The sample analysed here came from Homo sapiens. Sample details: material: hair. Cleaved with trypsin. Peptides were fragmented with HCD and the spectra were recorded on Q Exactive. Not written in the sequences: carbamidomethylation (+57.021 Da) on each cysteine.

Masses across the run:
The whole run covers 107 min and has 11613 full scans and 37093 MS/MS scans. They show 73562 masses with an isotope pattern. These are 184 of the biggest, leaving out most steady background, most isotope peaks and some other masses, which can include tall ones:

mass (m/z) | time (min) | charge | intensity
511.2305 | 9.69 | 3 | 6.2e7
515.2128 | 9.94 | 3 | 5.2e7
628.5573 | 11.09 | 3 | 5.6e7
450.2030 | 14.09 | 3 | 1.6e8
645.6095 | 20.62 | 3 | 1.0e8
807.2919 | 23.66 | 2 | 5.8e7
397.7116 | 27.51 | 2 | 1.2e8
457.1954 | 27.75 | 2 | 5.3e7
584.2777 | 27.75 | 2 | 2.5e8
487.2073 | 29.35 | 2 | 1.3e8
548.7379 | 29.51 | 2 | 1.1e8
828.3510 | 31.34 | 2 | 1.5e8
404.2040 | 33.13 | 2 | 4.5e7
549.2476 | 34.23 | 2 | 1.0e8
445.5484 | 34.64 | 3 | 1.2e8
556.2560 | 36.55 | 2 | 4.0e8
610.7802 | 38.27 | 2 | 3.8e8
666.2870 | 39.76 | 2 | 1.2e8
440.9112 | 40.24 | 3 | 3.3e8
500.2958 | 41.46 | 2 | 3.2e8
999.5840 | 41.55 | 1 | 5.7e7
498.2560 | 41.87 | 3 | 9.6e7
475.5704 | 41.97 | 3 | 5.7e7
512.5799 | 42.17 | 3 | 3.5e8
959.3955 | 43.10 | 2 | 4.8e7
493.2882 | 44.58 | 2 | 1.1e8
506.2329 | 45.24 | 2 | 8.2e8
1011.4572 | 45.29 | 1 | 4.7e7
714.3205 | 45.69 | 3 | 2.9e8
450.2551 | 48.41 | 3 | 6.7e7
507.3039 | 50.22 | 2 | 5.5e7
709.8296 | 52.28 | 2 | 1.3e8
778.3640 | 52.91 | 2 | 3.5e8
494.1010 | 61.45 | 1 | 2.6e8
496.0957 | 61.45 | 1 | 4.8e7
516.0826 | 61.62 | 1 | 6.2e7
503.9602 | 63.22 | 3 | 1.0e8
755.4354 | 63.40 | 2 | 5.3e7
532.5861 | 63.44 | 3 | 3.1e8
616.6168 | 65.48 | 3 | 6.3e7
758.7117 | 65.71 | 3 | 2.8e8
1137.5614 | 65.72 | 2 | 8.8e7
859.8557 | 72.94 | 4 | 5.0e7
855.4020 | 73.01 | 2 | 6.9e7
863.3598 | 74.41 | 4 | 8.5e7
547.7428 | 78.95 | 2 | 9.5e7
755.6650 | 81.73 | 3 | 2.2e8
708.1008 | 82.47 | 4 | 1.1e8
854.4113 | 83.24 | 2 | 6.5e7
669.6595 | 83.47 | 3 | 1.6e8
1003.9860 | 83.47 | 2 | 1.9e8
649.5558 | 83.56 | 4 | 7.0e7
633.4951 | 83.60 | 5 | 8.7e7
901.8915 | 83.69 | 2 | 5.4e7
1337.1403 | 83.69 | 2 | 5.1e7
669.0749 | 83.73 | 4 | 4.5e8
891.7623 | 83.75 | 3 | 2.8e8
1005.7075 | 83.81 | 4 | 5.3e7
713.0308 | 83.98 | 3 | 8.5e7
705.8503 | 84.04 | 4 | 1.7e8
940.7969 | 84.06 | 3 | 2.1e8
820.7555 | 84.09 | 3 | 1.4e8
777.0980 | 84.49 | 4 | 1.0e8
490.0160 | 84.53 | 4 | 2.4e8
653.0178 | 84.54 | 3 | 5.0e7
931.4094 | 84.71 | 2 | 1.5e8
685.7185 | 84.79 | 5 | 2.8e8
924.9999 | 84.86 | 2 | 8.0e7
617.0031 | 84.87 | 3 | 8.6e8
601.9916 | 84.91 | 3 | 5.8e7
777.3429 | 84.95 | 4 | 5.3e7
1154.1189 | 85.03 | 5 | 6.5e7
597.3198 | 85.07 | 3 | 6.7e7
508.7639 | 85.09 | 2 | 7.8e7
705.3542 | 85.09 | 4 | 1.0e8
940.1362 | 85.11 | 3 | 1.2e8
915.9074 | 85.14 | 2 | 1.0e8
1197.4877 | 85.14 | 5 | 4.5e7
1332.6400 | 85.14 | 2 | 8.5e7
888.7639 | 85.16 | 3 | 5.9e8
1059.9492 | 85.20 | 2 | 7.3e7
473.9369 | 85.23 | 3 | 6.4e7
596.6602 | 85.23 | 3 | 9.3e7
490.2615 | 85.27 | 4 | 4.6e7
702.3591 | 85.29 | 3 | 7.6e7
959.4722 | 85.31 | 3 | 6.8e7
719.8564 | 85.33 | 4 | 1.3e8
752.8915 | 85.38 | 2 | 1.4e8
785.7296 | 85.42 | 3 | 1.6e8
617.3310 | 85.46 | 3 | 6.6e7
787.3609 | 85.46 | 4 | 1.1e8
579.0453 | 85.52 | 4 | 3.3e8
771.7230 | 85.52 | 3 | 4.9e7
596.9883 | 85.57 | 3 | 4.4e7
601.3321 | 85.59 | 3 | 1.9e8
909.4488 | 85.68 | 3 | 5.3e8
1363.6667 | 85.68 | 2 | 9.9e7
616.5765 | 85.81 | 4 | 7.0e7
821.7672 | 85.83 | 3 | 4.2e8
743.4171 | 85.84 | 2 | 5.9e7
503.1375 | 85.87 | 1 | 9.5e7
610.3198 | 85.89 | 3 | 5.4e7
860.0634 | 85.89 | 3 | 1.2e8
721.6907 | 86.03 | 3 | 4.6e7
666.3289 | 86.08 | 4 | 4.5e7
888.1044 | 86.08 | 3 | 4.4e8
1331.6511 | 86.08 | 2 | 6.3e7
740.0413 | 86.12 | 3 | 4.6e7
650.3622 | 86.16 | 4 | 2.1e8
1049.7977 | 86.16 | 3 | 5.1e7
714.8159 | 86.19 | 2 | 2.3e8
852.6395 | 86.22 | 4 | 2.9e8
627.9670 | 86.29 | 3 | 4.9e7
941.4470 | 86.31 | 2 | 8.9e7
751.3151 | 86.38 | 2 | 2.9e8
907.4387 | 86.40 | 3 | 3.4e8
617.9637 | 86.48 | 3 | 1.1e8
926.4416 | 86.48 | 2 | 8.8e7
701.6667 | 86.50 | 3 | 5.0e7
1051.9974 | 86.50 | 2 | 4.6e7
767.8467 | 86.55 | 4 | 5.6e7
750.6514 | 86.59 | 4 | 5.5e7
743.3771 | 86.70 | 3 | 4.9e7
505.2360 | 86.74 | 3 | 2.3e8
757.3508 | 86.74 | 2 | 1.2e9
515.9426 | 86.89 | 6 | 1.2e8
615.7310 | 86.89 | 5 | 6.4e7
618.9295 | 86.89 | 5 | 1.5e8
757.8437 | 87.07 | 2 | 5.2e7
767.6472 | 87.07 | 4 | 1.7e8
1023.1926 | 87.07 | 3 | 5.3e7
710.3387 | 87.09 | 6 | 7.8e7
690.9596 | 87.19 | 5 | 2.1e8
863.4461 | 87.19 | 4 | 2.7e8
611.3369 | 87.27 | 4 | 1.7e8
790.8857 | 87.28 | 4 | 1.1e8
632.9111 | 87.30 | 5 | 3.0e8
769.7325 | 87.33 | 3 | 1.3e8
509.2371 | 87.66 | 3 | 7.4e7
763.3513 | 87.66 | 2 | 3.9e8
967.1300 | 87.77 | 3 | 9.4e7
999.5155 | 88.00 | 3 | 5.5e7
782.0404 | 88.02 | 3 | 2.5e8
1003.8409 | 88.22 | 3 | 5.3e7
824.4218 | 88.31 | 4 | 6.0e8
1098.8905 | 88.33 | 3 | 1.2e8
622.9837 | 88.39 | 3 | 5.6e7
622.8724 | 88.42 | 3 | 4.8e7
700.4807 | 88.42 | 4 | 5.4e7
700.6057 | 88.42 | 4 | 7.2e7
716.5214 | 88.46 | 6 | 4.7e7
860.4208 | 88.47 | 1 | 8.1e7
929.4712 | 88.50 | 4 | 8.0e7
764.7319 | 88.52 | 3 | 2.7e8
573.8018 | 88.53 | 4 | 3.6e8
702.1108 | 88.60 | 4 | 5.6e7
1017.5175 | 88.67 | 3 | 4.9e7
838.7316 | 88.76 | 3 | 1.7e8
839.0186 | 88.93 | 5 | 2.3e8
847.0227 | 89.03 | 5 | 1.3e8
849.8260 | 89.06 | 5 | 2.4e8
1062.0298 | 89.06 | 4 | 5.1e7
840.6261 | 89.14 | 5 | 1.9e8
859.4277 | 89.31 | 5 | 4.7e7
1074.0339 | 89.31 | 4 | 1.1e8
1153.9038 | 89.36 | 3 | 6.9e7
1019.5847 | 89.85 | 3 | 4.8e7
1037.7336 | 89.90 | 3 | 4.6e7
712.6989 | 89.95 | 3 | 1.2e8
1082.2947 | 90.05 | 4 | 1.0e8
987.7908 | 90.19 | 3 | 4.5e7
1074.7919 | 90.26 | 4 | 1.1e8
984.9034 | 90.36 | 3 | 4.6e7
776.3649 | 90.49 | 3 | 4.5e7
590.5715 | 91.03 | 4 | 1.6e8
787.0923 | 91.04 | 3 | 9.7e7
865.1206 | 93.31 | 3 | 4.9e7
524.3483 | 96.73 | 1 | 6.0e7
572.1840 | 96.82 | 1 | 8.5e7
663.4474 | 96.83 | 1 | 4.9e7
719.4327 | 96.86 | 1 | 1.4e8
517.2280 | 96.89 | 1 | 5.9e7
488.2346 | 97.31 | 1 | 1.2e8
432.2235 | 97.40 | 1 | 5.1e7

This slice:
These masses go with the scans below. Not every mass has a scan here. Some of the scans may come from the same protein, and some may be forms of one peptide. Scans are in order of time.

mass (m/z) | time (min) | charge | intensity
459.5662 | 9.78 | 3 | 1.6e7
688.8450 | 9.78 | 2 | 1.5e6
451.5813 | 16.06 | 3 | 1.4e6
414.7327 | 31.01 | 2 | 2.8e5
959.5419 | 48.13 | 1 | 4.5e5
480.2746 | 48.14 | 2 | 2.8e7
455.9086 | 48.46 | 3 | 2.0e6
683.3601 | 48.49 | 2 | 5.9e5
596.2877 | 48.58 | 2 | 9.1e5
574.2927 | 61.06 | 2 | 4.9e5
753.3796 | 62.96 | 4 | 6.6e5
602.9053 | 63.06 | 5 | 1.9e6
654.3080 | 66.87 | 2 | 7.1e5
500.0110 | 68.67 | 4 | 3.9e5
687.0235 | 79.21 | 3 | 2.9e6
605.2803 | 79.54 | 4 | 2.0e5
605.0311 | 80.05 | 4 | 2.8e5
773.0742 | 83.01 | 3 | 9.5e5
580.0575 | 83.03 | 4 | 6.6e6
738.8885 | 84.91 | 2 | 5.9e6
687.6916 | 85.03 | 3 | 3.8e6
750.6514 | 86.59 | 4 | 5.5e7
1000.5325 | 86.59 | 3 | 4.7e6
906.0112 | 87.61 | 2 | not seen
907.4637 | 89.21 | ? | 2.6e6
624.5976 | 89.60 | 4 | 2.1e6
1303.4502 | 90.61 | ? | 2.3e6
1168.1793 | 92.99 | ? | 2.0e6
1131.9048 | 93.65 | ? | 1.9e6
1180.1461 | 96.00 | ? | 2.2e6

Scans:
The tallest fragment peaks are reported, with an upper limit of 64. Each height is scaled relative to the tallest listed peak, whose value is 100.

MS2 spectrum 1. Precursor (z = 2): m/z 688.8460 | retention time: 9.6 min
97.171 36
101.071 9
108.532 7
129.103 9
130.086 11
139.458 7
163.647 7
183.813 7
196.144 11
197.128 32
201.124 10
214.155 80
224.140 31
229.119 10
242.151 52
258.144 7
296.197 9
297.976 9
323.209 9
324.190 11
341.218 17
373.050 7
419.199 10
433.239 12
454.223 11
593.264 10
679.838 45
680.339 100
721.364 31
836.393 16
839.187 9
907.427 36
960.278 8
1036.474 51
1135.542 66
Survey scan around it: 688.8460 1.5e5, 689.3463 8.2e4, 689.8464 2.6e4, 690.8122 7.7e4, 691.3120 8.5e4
Candidates, best first:
1. QLVEADKCGTQK: 0.99
Source protein: Keratin, type I cuticular Ha8 (KRT38, O76015) (or a close relative)
Matched peaks: 101.071 is a1 | 129.103 is y1-H2O | 130.086 is y1-NH3 | 201.124 is internal-VE-CO | 214.155 is a2 | 224.140 is b2-H2O | 229.119 is internal-VE | 242.151 is b2 | 258.144 is y2-NH3 | 323.209 is b3-H2O | 324.190 is b3-NH3 | 341.218 is b3 | 433.239 is y4 | 454.223 is y8++ | 593.264 is y5 | 679.838 is parent-H2O++ | 680.339 is parent-NH3++ | 721.364 is y6 | 836.393 is y7 | 907.427 is y8 | 1036.474 is y9 | 1135.542 is y10

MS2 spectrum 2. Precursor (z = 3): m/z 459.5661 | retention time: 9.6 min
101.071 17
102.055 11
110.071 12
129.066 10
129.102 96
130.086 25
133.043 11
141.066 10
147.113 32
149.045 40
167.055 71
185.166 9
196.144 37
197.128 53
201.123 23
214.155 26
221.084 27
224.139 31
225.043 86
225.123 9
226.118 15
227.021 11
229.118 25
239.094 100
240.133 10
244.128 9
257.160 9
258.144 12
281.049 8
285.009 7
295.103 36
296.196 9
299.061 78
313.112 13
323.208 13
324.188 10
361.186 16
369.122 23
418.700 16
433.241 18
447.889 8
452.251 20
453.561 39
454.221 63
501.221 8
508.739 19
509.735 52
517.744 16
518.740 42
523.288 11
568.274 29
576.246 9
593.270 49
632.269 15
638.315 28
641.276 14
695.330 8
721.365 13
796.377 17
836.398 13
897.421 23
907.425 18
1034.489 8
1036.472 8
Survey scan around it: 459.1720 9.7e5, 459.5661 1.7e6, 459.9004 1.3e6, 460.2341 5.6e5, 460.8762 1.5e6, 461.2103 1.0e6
The same neutral mass as scan 1, at another charge and at about the same time. The peaks in common include scan 1's y4, y5, y6, y7, y8, y8++ and y9.
Candidates, best first:
1. QLVEADKCGTQK: 0.99
Source protein: Keratin, type I cuticular Ha8 (KRT38, O76015) (or a close relative)
Matched peaks: 101.071 is a1 | 102.055 is immonium E | 129.102 is y1-H2O | 130.086 is y1-NH3 | 133.043 is immonium C(cam) | 147.113 is y1 | 214.155 is a2 | 224.139 is b2-H2O | 225.123 is b2-NH3 | 257.160 is y2-H2O | 258.144 is y2-NH3 | 323.208 is b3-H2O | 324.188 is b3-NH3 | 361.186 is y6++ | 418.700 is y7++ | 433.241 is y4 | 452.251 is b4-H2O | 453.561 is parent-H2O+++ | 454.221 is y8++ | 509.735 is y9-H2O++ | 518.740 is y9++ | 523.288 is b5-H2O | 568.274 is y10++ | 576.246 is y5-NH3 | 593.270 is y5 | 638.315 is b6-H2O | 721.365 is y6 | 836.398 is y7 | 907.425 is y8 | 1036.472 is y9

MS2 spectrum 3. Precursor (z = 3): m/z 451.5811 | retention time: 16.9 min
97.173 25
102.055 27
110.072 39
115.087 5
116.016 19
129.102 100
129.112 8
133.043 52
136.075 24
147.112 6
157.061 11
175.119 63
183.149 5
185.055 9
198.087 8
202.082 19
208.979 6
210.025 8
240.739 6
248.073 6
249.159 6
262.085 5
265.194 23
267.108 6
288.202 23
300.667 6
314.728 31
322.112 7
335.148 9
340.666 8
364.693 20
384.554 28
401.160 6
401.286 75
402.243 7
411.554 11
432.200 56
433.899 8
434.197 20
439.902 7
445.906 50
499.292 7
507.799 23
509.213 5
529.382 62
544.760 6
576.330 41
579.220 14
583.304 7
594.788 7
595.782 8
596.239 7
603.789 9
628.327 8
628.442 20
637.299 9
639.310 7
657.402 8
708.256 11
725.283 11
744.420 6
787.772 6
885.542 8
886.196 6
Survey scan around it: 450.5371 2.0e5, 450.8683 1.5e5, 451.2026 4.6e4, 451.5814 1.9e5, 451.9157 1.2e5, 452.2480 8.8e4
Candidates, best first:
1. SNHEQEVKILR: 0.99
Source protein: Keratin, type I cuticular Ha8 (KRT38, O76015) (or a close relative)
Matched peaks: 102.055 is immonium E | 110.072 is immonium H | 129.112 is immonium R | 175.119 is y1 | 185.055 is b2-NH3 | 202.082 is b2 | 265.194 is y4++ | 267.108 is internal-HE | 288.202 is y2 | 314.728 is y5++ | 322.112 is b3-NH3 | 384.554 is y9+++ | 401.286 is y3 | 445.906 is parent-NH3+++ | 499.292 is y8-NH3++ | 507.799 is y8++ | 509.213 is internal-NHEQ | 529.382 is y4 | 576.330 is y9++ | 579.220 is b5-NH3 | 596.239 is b5 | 628.442 is y5 | 708.256 is b6-NH3 | 725.283 is b6 | 885.542 is y7

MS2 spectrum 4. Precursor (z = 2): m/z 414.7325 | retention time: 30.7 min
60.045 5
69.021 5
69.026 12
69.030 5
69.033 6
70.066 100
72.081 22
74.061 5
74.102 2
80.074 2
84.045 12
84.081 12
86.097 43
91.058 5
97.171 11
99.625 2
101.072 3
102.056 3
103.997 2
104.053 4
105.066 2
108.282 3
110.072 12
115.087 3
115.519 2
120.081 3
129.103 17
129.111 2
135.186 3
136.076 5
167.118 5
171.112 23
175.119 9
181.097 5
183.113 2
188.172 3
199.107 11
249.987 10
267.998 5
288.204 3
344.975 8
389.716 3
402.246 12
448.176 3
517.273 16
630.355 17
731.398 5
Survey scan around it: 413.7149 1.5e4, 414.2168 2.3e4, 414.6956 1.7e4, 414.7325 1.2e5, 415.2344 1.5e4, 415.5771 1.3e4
Candidates, best first:
1. PTIDLNR: 0.90
2. PTLDLNR: 0.05
Source protein: Keratin, type I cuticular Ha8 (KRT38, O76015) (or a close relative)
Matched peaks under the best match: 70.066 is immonium P | 74.061 is immonium T | 86.097 is immonium L/I | 171.112 is a2 | 175.119 is y1 | 181.097 is b2-H2O | 199.107 is b2 | 402.246 is y3 | 517.273 is y4 | 630.355 is y5 | 731.398 is y6

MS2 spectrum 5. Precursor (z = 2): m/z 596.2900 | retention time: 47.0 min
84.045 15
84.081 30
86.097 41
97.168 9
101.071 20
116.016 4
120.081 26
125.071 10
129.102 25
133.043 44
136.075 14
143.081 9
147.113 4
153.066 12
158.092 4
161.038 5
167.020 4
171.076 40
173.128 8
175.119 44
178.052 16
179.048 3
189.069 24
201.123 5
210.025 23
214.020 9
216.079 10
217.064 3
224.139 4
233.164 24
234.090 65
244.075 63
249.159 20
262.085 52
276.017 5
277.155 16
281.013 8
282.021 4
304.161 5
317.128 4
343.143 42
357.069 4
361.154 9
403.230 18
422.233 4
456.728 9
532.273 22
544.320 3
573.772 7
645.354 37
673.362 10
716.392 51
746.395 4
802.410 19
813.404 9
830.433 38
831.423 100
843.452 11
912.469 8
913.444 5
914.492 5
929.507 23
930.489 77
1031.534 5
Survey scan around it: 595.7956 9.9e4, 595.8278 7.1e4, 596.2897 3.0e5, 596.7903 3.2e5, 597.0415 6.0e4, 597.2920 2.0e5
Candidates, best first:
1. CTVN[Deamidated]ALEVER: 0.99
Source protein: Keratin, type I cuticular Ha8 (KRT38, O76015) (or a close relative)
Matched peaks: 84.045 is immonium E-H2O | 86.097 is immonium L/I | 133.043 is a1 | 158.092 is y1-NH3 | 173.128 is internal-TV-CO | 175.119 is y1 | 201.123 is internal-TV | 234.090 is a2 | 244.075 is b2-H2O | 262.085 is b2 | 304.161 is y2 | 343.143 is b3-H2O | 361.154 is b3 | 403.230 is y3 | 532.273 is y4 | 645.354 is y5 | 716.392 is y6 | 813.404 is y7-H2O | 831.423 is y7 | 912.469 is y8-H2O | 930.489 is y8 | 1031.534 is y9

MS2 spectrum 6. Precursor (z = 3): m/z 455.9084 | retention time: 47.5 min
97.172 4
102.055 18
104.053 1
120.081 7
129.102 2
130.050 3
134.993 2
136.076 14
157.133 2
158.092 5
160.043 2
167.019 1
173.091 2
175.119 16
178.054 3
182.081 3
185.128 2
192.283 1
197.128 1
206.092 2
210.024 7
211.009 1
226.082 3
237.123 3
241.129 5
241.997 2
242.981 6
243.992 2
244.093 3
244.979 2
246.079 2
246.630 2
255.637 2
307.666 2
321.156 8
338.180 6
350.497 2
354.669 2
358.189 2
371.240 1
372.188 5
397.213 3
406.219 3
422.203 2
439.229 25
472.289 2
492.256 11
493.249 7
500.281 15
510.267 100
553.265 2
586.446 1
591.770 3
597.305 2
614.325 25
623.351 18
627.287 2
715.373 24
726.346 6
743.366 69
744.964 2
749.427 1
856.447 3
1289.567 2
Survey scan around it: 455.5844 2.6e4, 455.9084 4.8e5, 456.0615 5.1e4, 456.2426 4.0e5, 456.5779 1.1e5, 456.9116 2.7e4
Candidates, best first:
1. TRLENEIATYR: 0.99
Source protein: Keratin, type I cuticular Ha8 (KRT38, O76015) (or a close relative)
Matched peaks: 102.055 is immonium E | 136.076 is immonium Y | 157.133 is internal-IA-CO | 158.092 is y1-NH3 | 173.091 is internal-AT | 175.119 is y1 | 185.128 is internal-IA | 226.082 is internal-EN-H2O | 241.129 is b2-NH3 | 244.093 is internal-EN | 246.630 is y4-H2O++ | 255.637 is y4++ | 307.666 is b5++ | 321.156 is y2-NH3 | 338.180 is y2 | 371.240 is b3 | 372.188 is b6++ | 422.203 is y3-NH3 | 439.229 is y3 | 472.289 is a4 | 492.256 is y4-H2O | 500.281 is b4 | 510.267 is y4 | 614.325 is b5 | 623.351 is y5 | 715.373 is a6 | 726.346 is b6-NH3 | 743.366 is b6 | 856.447 is b7

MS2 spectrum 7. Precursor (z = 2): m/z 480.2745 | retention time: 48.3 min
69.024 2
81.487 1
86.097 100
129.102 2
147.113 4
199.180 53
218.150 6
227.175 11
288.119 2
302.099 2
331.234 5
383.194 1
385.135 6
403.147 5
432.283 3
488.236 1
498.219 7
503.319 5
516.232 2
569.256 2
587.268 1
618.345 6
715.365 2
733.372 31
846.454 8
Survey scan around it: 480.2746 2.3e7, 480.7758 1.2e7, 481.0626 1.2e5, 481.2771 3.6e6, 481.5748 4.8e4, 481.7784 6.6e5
Candidates, best first:
1. LLDDATLAK: 0.99
Source protein: Keratin, type I cuticular Ha8 (KRT38, O76015) (or a close relative)
Matched peaks: 86.097 is immonium L/I | 129.102 is y1-H2O | 147.113 is y1 | 199.180 is a2 | 218.150 is y2 | 227.175 is b2 | 288.119 is internal-DAT | 302.099 is internal-DDA | 331.234 is y3 | 403.147 is internal-DDAT | 432.283 is y4 | 503.319 is y5 | 618.345 is y6 | 715.365 is y7-H2O | 733.372 is y7 | 846.454 is y8

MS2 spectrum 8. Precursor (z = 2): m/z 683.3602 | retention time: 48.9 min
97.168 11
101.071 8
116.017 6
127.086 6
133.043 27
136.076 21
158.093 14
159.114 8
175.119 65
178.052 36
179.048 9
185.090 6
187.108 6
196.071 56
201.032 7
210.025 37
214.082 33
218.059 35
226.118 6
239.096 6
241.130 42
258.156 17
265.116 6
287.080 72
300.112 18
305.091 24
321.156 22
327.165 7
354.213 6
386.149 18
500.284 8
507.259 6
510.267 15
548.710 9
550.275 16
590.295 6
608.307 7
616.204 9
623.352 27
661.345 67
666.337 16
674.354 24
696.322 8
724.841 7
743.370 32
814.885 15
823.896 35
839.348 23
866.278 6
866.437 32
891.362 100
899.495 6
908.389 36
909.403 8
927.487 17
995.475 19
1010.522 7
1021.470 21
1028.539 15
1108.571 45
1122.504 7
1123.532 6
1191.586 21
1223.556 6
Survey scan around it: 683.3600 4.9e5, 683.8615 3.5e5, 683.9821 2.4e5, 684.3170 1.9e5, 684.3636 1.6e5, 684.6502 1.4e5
The same neutral mass as scan 6, at another charge. The peaks in common include scan 6's b4, b6, y1, y4 and y5.
Candidates, best first:
1. TRLENEIATYR: 0.99
Source protein: Keratin, type I cuticular Ha8 (KRT38, O76015) (or a close relative)
Matched peaks: 136.076 is immonium Y | 158.093 is y1-NH3 | 175.119 is y1 | 241.130 is b2-NH3 | 258.156 is b2 | 321.156 is y2-NH3 | 354.213 is b3-NH3 | 500.284 is b4 | 510.267 is y4 | 623.352 is y5 | 674.354 is parent-H2O++ | 743.370 is b6 | 866.437 is y7 | 899.495 is a8 | 927.487 is b8 | 995.475 is y8 | 1010.522 is b9-H2O | 1028.539 is b9 | 1108.571 is y9 | 1191.586 is b10

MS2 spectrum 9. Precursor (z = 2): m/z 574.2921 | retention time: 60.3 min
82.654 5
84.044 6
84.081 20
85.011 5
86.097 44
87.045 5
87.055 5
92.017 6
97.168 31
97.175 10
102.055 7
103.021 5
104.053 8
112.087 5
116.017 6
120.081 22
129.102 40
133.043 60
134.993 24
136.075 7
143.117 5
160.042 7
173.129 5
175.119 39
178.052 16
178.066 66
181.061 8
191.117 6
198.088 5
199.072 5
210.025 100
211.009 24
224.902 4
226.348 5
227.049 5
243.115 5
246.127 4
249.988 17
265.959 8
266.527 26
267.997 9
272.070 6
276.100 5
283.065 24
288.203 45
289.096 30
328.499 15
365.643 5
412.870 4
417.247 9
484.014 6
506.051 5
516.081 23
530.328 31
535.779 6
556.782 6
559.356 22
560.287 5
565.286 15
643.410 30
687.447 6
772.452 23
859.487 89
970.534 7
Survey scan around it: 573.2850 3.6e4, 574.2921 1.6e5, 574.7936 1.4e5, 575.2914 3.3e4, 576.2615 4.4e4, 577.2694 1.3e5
Candidates, best first:
1. CQSEILELR: 0.99
Source protein: Keratin, type I cuticular Ha8 (KRT38, O76015) (or a close relative)
Matched peaks: 84.044 is immonium E-H2O | 86.097 is immonium L/I | 102.055 is immonium E | 112.087 is immonium R-NH3 | 133.043 is a1 | 175.119 is y1 | 272.070 is b2-NH3 | 288.203 is y2 | 289.096 is b2 | 417.247 is y3 | 530.328 is y4 | 565.286 is parent-H2O++ | 643.410 is y5 | 772.452 is y6 | 859.487 is y7

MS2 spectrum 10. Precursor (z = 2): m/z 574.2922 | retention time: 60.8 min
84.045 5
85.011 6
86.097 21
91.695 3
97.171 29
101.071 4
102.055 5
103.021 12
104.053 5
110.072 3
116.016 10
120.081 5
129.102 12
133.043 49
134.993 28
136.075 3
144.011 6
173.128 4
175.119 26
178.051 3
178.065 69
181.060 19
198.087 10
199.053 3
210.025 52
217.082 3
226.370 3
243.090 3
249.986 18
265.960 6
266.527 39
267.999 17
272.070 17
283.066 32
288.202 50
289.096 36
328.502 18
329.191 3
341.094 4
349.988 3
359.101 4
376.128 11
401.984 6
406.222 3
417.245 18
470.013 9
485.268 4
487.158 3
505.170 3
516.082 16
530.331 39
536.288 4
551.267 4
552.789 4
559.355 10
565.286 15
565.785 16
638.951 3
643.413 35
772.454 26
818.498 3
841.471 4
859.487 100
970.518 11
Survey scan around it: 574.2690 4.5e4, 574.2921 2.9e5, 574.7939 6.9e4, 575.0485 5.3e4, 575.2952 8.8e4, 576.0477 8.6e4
The same precursor as scan 9. Recurring here: scan 9's b2, y1, y2, y3, y4, y5, y6 and y7.
Candidates, best first:
1. CQSEILELR: 0.99
Source protein: Keratin, type I cuticular Ha8 (KRT38, O76015) (or a close relative)
Matched peaks: 84.045 is immonium E-H2O | 86.097 is immonium L/I | 101.071 is immonium Q | 102.055 is immonium E | 133.043 is a1 | 175.119 is y1 | 217.082 is internal-SE | 272.070 is b2-NH3 | 288.202 is y2 | 289.096 is b2 | 359.101 is b3-NH3 | 376.128 is b3 | 417.245 is y3 | 485.268 is y8-H2O++ | 487.158 is b4-H2O | 505.170 is b4 | 530.331 is y4 | 565.286 is parent-H2O++ | 565.785 is parent-H2O++ M+1 | 643.413 is y5 | 772.454 is y6 | 841.471 is y7-H2O | 859.487 is y7 | 970.518 is y8-NH3

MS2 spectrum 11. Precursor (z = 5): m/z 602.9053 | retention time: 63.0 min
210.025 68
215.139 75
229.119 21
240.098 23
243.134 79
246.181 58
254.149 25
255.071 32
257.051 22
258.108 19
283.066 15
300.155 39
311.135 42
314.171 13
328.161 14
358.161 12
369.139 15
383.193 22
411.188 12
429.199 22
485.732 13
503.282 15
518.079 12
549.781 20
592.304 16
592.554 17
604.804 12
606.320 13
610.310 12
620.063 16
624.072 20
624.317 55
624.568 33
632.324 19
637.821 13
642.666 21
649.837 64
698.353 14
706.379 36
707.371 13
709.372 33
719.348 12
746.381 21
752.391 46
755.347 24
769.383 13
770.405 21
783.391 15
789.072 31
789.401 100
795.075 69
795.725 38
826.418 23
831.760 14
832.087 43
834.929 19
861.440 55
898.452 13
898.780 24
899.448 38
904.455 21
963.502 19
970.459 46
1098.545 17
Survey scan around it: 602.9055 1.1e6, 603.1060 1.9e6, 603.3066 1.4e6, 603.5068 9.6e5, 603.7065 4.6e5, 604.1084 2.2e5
Candidates, best first:
1. ADLEAQQESLKEEQLSLKSNHEQEVK: 0.99
Source protein: Keratin, type I cuticular Ha8 (KRT38, O76015) (or a close relative)
Matched peaks: 215.139 is internal-LE-CO | 229.119 is internal-DL | 240.098 is internal-QE-H2O | 243.134 is internal-LE | 246.181 is y2 | 258.108 is internal-QE | 300.155 is b3 | 314.171 is internal-LEA | 328.161 is internal-AQQ | 358.161 is internal-DLE | 411.188 is b4-H2O | 429.199 is b4 | 485.732 is y8++ | 503.282 is y4 | 549.781 is y9++ | 606.320 is y10++ | 632.324 is y5 | 642.666 is y16+++ | 649.837 is y11++ | 706.379 is y12++ | 709.372 is y18+++ | 752.391 is y19+++ | 769.383 is y6 | 770.405 is y13++ | 795.075 is y20+++ | 826.418 is y14-NH3++ | 834.929 is y14++ | 861.440 is y22+++ | 899.448 is y15++ | 904.455 is y23+++ | 963.502 is y16++ | 970.459 is y8 | 1098.545 is y9

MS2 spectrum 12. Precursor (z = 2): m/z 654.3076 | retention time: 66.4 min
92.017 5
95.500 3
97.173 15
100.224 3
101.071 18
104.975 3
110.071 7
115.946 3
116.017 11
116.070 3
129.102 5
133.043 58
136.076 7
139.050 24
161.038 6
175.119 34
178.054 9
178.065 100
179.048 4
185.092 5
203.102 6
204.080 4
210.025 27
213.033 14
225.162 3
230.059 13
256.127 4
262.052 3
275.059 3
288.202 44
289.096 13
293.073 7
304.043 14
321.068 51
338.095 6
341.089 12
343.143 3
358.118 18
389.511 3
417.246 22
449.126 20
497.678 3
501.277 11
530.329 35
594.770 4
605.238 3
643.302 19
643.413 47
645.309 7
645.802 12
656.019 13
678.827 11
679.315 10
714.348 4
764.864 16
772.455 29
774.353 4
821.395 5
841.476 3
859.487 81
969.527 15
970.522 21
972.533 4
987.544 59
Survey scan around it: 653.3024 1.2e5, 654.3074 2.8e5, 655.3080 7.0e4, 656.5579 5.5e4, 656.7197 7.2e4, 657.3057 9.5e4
Compared with scan 10, this peptide measures about 160.03 Da heavier. Recurring here: that scan's y1, y2, y3, y4, y5, y6 and y7. Shifted by that mass: that scan's b2 to 449.126 (b3 here).
Candidates, best first:
1. CCQSEILELR: 0.99
Source protein: Keratin, type I cuticular Ha8 (KRT38, O76015) (or a close relative)
Matched peaks: 101.071 is immonium Q | 133.043 is a1 | 175.119 is y1 | 288.202 is y2 | 289.096 is internal-CQ | 293.073 is a2 | 321.068 is b2 | 417.246 is y3 | 449.126 is b3 | 530.329 is y4 | 643.413 is y5 | 772.455 is y6 | 841.476 is y7-H2O | 859.487 is y7 | 969.527 is y8-H2O | 970.522 is y8-NH3 | 987.544 is y8

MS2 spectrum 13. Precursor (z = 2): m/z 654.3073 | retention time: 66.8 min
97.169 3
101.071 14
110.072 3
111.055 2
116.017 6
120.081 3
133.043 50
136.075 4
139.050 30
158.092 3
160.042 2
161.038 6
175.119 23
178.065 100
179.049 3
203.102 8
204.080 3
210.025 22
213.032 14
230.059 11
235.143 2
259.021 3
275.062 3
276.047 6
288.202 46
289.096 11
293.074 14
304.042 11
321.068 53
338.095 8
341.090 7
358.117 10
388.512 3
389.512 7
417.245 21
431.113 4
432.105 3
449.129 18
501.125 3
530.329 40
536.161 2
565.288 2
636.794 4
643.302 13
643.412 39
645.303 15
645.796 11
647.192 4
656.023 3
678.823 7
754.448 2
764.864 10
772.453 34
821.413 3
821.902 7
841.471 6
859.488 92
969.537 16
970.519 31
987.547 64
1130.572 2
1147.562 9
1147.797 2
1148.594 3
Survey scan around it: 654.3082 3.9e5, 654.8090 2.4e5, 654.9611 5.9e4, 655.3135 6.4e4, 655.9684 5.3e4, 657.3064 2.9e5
The same precursor as scan 12 and at about the same time. Recurring here: that scan's y1, y2, y3, y4, y5, y6, y7 and y8.
Candidates, best first:
1. CCQSEILELR: 0.99
Source protein: Keratin, type I cuticular Ha8 (KRT38, O76015) (or a close relative)
Matched peaks: 101.071 is immonium Q | 133.043 is a1 | 158.092 is y1-NH3 | 175.119 is y1 | 288.202 is y2 | 289.096 is internal-CQ | 293.074 is a2 | 321.068 is b2 | 417.245 is y3 | 431.113 is b3-H2O | 432.105 is b3-NH3 | 449.129 is b3 | 530.329 is y4 | 536.161 is b4 | 565.288 is y9-H2O++ | 643.412 is y5 | 645.303 is parent-H2O++ | 645.796 is parent-NH3++ | 647.192 is b5-H2O | 754.448 is y6-H2O | 772.453 is y6 | 841.471 is y7-H2O | 859.488 is y7 | 969.537 is y8-H2O | 970.519 is y8-NH3 | 987.547 is y8

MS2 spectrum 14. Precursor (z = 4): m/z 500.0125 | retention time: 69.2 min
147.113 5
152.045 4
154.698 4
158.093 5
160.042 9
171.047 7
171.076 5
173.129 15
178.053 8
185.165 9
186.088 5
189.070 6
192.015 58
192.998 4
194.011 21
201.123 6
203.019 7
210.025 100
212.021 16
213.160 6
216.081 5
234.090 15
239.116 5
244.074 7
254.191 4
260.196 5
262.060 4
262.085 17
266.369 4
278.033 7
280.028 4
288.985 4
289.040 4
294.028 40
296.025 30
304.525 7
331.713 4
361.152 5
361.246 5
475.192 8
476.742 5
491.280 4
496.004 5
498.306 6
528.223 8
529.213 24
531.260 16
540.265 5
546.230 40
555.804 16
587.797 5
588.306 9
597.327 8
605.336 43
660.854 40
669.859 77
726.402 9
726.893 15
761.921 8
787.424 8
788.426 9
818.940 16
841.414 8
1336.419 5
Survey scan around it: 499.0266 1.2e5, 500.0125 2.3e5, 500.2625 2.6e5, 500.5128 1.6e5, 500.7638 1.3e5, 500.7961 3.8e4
Candidates, best first:
1. CTVNALEVERQAQHTLK: 0.99
Source protein: Keratin, type I cuticular Ha8 (KRT38, O76015) (or a close relative)
Matched peaks: 147.113 is y1 | 158.093 is internal-NA-CO | 173.129 is internal-TV-CO | 186.088 is internal-NA | 201.123 is internal-TV | 234.090 is a2 | 239.116 is internal-HT | 244.074 is b2-H2O | 260.196 is y2 | 262.085 is b2 | 361.152 is b3 | 361.246 is y3 | 475.192 is b4 | 491.280 is y8++ | 498.306 is y4 | 528.223 is b5-H2O | 529.213 is b5-NH3 | 546.230 is b5 | 555.804 is y9++ | 605.336 is y10++ | 660.854 is y11-H2O++ | 669.859 is y11++ | 726.402 is y12++ | 761.921 is y13++ | 818.940 is y14++

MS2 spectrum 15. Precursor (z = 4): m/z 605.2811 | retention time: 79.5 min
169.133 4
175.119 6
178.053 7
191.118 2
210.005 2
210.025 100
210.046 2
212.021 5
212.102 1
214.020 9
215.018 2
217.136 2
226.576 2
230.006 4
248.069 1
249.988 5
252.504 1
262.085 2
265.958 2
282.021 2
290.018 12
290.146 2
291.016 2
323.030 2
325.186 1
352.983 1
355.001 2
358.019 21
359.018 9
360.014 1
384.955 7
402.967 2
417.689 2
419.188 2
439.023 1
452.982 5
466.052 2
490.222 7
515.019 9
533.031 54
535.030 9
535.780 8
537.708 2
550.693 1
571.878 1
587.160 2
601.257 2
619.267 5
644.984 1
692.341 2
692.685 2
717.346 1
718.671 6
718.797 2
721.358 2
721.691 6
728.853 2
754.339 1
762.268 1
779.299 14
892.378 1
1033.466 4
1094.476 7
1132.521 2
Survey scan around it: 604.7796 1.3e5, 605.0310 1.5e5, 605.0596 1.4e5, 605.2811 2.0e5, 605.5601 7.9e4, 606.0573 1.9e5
Candidates, best first:
1. QAQHTLKDCLQNSLCEAEDR at M+2: 0.85
Source protein: Keratin, type I cuticular Ha8 (KRT38, O76015) (or a close relative)
Matched peaks: 175.119 is y1 | 290.146 is y2 | 419.188 is y3 | 490.222 is y4 | 601.257 is y5-H2O | 619.267 is y5 | 762.268 is y6-NH3 | 779.299 is y6 | 892.378 is y7

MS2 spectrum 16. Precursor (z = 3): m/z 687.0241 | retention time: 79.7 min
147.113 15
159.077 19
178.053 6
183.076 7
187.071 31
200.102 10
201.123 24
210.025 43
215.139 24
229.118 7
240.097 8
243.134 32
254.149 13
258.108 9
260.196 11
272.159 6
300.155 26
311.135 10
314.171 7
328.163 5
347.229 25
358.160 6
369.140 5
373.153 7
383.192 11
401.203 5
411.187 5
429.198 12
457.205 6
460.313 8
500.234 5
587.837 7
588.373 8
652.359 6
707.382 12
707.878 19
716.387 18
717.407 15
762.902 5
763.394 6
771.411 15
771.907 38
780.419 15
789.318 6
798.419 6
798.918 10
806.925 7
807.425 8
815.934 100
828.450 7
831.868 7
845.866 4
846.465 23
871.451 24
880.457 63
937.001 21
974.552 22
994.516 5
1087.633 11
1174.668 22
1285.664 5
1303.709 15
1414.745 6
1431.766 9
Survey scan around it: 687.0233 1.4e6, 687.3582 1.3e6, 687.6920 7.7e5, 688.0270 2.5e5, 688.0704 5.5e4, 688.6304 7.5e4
Candidates, best first:
1. ADLEAQQESLKEEQLSLK: 0.99
Source protein: Keratin, type I cuticular Ha8 (KRT38, O76015) (or a close relative)
Matched peaks: 147.113 is y1 | 159.077 is a2 | 187.071 is b2 | 200.102 is internal-AQ | 201.123 is internal-SL | 215.139 is internal-LE-CO | 229.118 is internal-DL | 240.097 is internal-QE-H2O | 243.134 is internal-LE | 258.108 is internal-QE | 260.196 is y2 | 272.159 is a3 | 300.155 is b3 | 314.171 is internal-LEA | 328.163 is internal-AQQ | 347.229 is y3 | 358.160 is internal-DLE | 401.203 is a4 | 411.187 is b4-H2O | 429.198 is b4 | 457.205 is internal-EAQQ | 460.313 is y4 | 500.234 is b5 | 587.837 is y10++ | 588.373 is y5 | 652.359 is y11++ | 707.382 is y12-H2O++ | 707.878 is y12-NH3++ | 716.387 is y12++ | 717.407 is y6 | 771.411 is y13-H2O++ | 771.907 is y13-NH3++ | 780.419 is y13++ | 806.925 is y14-H2O++ | 807.425 is y14-NH3++ | 815.934 is y14++ | 828.450 is y7-H2O | 871.451 is y15-H2O++ | 880.457 is y15++ | 937.001 is y16++ | 974.552 is y8 | 994.516 is y17++ | 1087.633 is y9 | 1174.668 is y10 | 1303.709 is y11 | 1414.745 is y12-NH3 | 1431.766 is y12

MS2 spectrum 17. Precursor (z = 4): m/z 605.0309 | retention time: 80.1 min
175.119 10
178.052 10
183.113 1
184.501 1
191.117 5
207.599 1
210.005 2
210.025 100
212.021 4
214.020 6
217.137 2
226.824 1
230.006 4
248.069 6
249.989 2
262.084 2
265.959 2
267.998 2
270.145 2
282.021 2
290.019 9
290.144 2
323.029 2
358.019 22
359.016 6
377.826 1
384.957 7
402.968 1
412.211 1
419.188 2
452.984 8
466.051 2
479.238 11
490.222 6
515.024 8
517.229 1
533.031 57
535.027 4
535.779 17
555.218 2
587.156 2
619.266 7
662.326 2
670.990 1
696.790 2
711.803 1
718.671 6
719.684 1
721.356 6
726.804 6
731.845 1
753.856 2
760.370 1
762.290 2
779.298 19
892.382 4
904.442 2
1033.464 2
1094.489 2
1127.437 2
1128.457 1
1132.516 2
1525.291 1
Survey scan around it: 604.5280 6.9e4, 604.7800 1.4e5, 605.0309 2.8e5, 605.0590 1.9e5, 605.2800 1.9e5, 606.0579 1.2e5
Candidates, best first:
1. QAQHTLKDCLQNSLCEAEDR at M+1: 0.90
Source protein: Keratin, type I cuticular Ha8 (KRT38, O76015) (or a close relative)
Matched peaks: 175.119 is y1 | 290.144 is y2 | 419.188 is y3 | 490.222 is y4 | 619.266 is y5 | 662.326 is b11++ | 753.856 is b13-H2O++ | 779.298 is y6 | 892.382 is y7

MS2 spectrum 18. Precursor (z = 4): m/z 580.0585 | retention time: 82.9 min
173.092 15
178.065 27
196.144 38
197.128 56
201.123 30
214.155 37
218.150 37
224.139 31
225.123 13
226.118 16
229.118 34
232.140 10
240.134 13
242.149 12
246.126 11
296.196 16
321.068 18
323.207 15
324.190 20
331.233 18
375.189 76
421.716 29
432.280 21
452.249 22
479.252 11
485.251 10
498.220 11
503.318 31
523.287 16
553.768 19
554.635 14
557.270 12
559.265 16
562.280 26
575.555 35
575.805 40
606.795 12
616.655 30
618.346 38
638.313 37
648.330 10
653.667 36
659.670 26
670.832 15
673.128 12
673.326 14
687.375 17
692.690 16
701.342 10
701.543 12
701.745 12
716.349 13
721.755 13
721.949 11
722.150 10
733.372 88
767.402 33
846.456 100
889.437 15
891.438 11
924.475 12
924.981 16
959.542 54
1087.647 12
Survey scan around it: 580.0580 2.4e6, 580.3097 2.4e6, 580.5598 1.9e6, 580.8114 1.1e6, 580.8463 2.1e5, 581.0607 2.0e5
Against scan 7, the neutral mass is about 1357.67 Da heavier. Shared peaks include scan 7's y2, y3, y4, y5, y6, y7 and y8.
Candidates, best first:
1. QLVEADKCGTQKLLDDATLAK: 0.99
Source protein: Keratin, type I cuticular Ha8 (KRT38, O76015) (or a close relative)
Matched peaks: 173.092 is internal-AT | 201.123 is y2-NH3 | 214.155 is a2 | 218.150 is y2 | 224.139 is b2-H2O | 225.123 is b2-NH3 | 229.118 is internal-VE | 242.149 is b2 | 323.207 is b3-H2O | 324.190 is b3-NH3 | 331.233 is y3 | 432.280 is y4 | 452.249 is b4-H2O | 503.318 is y5 | 523.287 is b5-H2O | 554.635 is y15+++ | 575.555 is parent-H2O++++ | 575.805 is parent-NH3++++ | 616.655 is y17+++ | 618.346 is y6 | 638.313 is b6-H2O | 659.670 is y18+++ | 670.832 is b12-H2O++ | 692.690 is y19+++ | 716.349 is y7-NH3 | 733.372 is y7 | 767.402 is y14++ | 846.456 is y8 | 924.475 is y17++ | 924.981 is y17++ M+1 | 959.542 is y9

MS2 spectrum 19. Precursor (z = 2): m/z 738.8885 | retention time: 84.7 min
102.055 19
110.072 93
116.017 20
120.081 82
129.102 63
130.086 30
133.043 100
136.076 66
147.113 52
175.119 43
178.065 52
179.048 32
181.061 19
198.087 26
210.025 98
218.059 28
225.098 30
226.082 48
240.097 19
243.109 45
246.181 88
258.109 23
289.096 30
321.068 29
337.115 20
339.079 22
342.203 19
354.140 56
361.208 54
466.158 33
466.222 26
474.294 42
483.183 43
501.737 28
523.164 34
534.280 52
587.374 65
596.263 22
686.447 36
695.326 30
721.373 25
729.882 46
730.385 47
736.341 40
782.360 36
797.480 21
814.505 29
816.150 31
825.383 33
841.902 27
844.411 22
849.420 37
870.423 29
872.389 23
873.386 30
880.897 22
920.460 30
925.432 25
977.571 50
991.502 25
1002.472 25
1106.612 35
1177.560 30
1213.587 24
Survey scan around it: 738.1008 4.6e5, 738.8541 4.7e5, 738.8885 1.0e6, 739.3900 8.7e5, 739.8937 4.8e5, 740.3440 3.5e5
Candidates, best first:
1. QNQEYQVLLDVK: 0.99
Source protein: Keratin, type I cuticular Ha8 (KRT38, O76015) (or a close relative)
Matched peaks: 102.055 is immonium E | 129.102 is y1-H2O | 130.086 is y1-NH3 | 136.076 is immonium Y | 147.113 is y1 | 225.098 is b2-H2O | 226.082 is b2-NH3 | 243.109 is b2 | 246.181 is y2 | 342.203 is internal-LLD | 354.140 is b3-NH3 | 361.208 is y3 | 474.294 is y4 | 483.183 is b4-NH3 | 587.374 is y5 | 686.447 is y6 | 729.882 is parent-H2O++ | 730.385 is parent-NH3++ | 797.480 is y7-NH3 | 814.505 is y7 | 872.389 is b7-H2O | 873.386 is b7-NH3 | 977.571 is y8 | 1106.612 is y9 | 1213.587 is b10-H2O

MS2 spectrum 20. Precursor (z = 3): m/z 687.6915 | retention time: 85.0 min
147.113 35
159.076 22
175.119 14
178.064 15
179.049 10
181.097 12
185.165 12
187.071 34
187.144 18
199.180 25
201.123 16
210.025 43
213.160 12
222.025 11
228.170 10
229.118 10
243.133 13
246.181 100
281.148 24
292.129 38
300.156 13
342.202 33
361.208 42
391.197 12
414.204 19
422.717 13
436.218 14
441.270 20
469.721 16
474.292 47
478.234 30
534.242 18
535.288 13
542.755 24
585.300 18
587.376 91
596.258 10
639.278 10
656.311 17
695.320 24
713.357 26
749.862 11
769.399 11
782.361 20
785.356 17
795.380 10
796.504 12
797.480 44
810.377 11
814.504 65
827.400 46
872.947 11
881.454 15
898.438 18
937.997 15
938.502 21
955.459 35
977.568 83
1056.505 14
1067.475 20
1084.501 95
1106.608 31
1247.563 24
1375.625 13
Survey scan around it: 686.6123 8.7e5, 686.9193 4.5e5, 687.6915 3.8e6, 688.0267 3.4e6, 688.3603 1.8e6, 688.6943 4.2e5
Relative to scan 19, the neutral mass is about 584.29 Da heavier. The peaks in common include scan 19's y1, y2, y3, y4, y5, y7, y8 and y9. Shifted by that mass: scan 19's b2 to 827.400 (b7 here).
Candidates, best first:
1. ADLERQNQEYQVLLDVK: 0.99
Source protein: Keratin, type I cuticular Ha8 (KRT38, O76015) (or a close relative)
Matched peaks: 147.113 is y1 | 159.076 is a2 | 185.165 is internal-VL-CO | 187.071 is b2 | 201.123 is internal-DL-CO | 213.160 is internal-VL | 228.170 is y2-H2O | 229.118 is internal-DL | 243.133 is internal-LE | 246.181 is y2 | 292.129 is internal-YQ | 300.156 is b3 | 342.202 is internal-LLD | 361.208 is y3 | 391.197 is internal-YQV | 414.204 is b7++ | 441.270 is internal-VLLD | 469.721 is b8-NH3++ | 474.292 is y4 | 478.234 is b8++ | 534.242 is b9-NH3++ | 542.755 is b9++ | 585.300 is b5 | 587.376 is y5 | 713.357 is b6 | 797.480 is y7-NH3 | 810.377 is b7-NH3 | 814.504 is y7 | 827.400 is b7 | 872.947 is y14-NH3++ | 881.454 is y14++ | 937.997 is y15++ | 938.502 is y15++ M+1 | 955.459 is b8 | 977.568 is y8 | 1056.505 is a9 | 1067.475 is b9-NH3 | 1084.501 is b9 | 1106.608 is y9 | 1247.563 is b10 | 1375.625 is b11

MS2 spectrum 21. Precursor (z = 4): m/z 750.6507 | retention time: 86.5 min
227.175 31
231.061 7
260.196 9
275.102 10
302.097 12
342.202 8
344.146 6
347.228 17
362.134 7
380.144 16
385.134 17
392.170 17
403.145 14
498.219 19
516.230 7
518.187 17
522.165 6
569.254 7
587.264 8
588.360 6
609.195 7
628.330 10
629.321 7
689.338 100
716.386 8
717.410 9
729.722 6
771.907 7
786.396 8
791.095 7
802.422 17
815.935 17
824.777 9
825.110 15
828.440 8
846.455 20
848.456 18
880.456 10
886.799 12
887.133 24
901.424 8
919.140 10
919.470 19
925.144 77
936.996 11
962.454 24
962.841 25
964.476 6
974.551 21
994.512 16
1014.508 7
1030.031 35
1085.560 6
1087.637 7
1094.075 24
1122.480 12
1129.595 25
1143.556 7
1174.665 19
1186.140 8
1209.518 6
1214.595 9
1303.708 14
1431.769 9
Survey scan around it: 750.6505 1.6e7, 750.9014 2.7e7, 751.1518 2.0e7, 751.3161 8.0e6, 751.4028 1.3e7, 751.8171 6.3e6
Compared with scan 16, the neutral mass is about 940.52 Da heavier. Recurring here: that scan's y10, y11, y12, y12++, y14++, y15++, y16++ and y17++.
Candidates, best first:
1. LLDDATLAKADLEAQQESLKEEQLSLK: 0.99
Source protein: Keratin, type I cuticular Ha8 (KRT38, O76015) (or a close relative)
Matched peaks: 227.175 is b2 | 231.061 is internal-DD | 260.196 is y2 | 302.097 is internal-DDA | 342.202 is b3 | 344.146 is internal-LDD | 347.228 is y3 | 403.145 is internal-DDAT | 716.386 is y12++ | 717.410 is y6 | 729.722 is y19+++ | 771.907 is y13-NH3++ | 791.095 is y21+++ | 815.935 is y14++ | 824.777 is y22+++ | 825.110 is y22+++ M+1 | 828.440 is y7-H2O | 846.455 is y7 | 848.456 is y23+++ | 880.456 is y15++ | 886.799 is y24+++ | 887.133 is y24+++ M+1 | 925.144 is y25+++ | 936.996 is y16++ | 962.841 is y26+++ | 974.551 is y8 | 994.512 is y17++ | 1030.031 is y18++ | 1085.560 is y19-NH3++ | 1087.637 is y9 | 1094.075 is y19++ | 1129.595 is y20++ | 1174.665 is y10 | 1186.140 is y21++ | 1303.708 is y11 | 1431.769 is y12

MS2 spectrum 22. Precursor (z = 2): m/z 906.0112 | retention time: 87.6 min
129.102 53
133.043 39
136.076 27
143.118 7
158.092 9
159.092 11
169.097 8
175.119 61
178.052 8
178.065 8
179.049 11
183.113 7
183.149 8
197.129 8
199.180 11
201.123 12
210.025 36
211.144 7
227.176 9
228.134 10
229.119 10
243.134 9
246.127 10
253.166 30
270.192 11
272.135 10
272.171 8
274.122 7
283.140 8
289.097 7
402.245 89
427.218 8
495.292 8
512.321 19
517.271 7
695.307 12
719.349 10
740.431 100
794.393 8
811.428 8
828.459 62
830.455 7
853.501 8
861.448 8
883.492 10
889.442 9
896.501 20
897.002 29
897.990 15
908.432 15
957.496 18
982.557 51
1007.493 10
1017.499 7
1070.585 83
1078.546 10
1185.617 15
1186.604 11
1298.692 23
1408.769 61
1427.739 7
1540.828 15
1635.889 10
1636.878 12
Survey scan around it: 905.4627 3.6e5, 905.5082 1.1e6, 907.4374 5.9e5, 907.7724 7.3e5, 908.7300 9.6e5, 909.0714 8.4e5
Candidates, best first:
1. LRIELDIEPTIDLNR at M+1: 0.99
Source protein: Keratin, type I cuticular Ha8 (KRT38, O76015) (or a close relative)
Matched peaks: 158.092 is y1-NH3 | 175.119 is y1 | 201.123 is internal-LD-CO | 228.134 is internal-LN | 229.119 is internal-LD | 243.134 is internal-IE | 253.166 is b2-NH3 | 270.192 is b2 | 272.135 is y2-NH3 | 402.245 is y3 | 427.218 is internal-PTID | 495.292 is b4-NH3 | 512.321 is b4 | 517.271 is y4 | 740.431 is b6 | 811.428 is y7-NH3 | 828.459 is y7 | 896.501 is parent-H2O++ | 897.002 is parent-NH3++ | 957.496 is y8 | 982.557 is b8 | 1070.585 is y9 | 1185.617 is y10 | 1298.692 is y11 | 1408.769 is b12 | 1427.739 is y12 | 1540.828 is y13 | 1635.889 is b14

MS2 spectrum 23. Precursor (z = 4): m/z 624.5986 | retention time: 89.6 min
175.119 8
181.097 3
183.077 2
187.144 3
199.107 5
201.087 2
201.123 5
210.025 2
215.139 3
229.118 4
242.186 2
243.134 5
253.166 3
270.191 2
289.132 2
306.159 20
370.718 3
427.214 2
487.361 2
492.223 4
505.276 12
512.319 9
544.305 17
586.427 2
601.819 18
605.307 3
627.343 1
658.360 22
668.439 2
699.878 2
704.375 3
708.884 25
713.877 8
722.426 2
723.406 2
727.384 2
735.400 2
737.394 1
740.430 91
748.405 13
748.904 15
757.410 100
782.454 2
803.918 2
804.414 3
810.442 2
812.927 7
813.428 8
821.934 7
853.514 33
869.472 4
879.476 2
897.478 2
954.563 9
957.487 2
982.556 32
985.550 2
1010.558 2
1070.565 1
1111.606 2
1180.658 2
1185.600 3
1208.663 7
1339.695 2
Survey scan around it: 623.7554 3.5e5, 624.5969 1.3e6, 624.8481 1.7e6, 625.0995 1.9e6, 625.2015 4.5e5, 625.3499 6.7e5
Candidates, best first:
1. LRIELDIEPTIDLNRVLGEMR: 0.99
Source protein: Keratin, type I cuticular Ha8 (KRT38, O76015) (or a close relative)
Matched peaks: 175.119 is y1 | 181.097 is internal-PT-H2O | 187.144 is internal-TI-CO | 199.107 is internal-PT | 201.123 is internal-LD-CO | 215.139 is internal-TI | 229.118 is internal-LD | 243.134 is internal-IE | 253.166 is b2-NH3 | 270.191 is b2 | 289.132 is y2-NH3 | 306.159 is y2 | 370.718 is b6++ | 492.223 is y4 | 505.276 is y13+++ | 512.319 is b4 | 544.305 is y9++ | 601.819 is y10++ | 605.307 is y5 | 658.360 is y11++ | 699.878 is y12-H2O++ | 704.375 is y6 | 708.884 is y12++ | 723.406 is b6-NH3 | 740.430 is b6 | 748.405 is y13-H2O++ | 748.904 is y13-NH3++ | 757.410 is y13++ | 812.927 is y14-H2O++ | 813.428 is y14-H2O++ M+1 | 821.934 is y14++ | 853.514 is b7 | 869.472 is y15-H2O++ | 954.563 is a8 | 957.487 is y8-NH3 | 982.556 is b8 | 1180.658 is b10 | 1185.600 is y10-NH3

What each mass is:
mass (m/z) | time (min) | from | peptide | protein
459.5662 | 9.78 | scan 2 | QLVEADKCGTQK | KRT38 (or a close relative)
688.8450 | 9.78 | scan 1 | QLVEADKCGTQK | KRT38 (or a close relative)
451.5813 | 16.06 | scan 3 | SNHEQEVKILR | KRT38 (or a close relative)
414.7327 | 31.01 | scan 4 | PTIDLNR | KRT38 (or a close relative)
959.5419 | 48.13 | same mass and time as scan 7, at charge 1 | LLDDATLAK | KRT38 (or a close relative)
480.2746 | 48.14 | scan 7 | LLDDATLAK | KRT38 (or a close relative)
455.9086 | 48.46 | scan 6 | TRLENEIATYR | KRT38 (or a close relative)
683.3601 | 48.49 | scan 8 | TRLENEIATYR | KRT38 (or a close relative)
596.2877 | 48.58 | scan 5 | CTVN[Deamidated]ALEVER | KRT38 (or a close relative)
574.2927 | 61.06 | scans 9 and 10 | CQSEILELR | KRT38 (or a close relative)
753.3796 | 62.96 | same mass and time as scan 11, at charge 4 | ADLEAQQESLKEEQLSLKSNHEQEVK | KRT38 (or a close relative)
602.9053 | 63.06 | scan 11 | ADLEAQQESLKEEQLSLKSNHEQEVK | KRT38 (or a close relative)
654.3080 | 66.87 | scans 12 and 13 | CCQSEILELR | KRT38 (or a close relative)
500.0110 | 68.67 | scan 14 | CTVNALEVERQAQHTLK | KRT38 (or a close relative)
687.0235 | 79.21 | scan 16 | ADLEAQQESLKEEQLSLK | KRT38 (or a close relative)
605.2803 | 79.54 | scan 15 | QAQHTLKDCLQNSLCEAEDR at M+2 | KRT38 (or a close relative)
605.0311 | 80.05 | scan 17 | QAQHTLKDCLQNSLCEAEDR at M+1 | KRT38 (or a close relative)
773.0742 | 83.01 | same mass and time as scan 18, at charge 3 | QLVEADKCGTQKLLDDATLAK | KRT38 (or a close relative)
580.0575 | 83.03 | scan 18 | QLVEADKCGTQKLLDDATLAK | KRT38 (or a close relative)
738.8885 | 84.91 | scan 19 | QNQEYQVLLDVK | KRT38 (or a close relative)
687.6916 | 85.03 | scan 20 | ADLERQNQEYQVLLDVK | KRT38 (or a close relative)
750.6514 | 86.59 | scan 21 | LLDDATLAKADLEAQQESLKEEQLSLK | KRT38 (or a close relative)
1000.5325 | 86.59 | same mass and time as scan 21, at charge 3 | LLDDATLAKADLEAQQESLKEEQLSLK | KRT38 (or a close relative)
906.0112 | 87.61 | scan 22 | LRIELDIEPTIDLNR at M+1 | KRT38 (or a close relative)
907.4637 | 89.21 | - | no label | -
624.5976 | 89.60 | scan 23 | LRIELDIEPTIDLNRVLGEMR | KRT38 (or a close relative)
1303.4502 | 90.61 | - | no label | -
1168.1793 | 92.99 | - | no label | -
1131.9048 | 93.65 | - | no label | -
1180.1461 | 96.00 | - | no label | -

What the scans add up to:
- Scans 1, 2, 3, 4, 5, 6, 7, 8, 9, 10, 11, 12, 13, 14, 15, 16, 17, 18, 19, 20, 21, 22 and 23: 18 peptides of Keratin, type I cuticular Ha8 (KRT38, O76015). These scans cover residues 201-250, 257-277, 315-354 and 378-405 of its 456 residues. 15 of the peptides could also come from a close relative.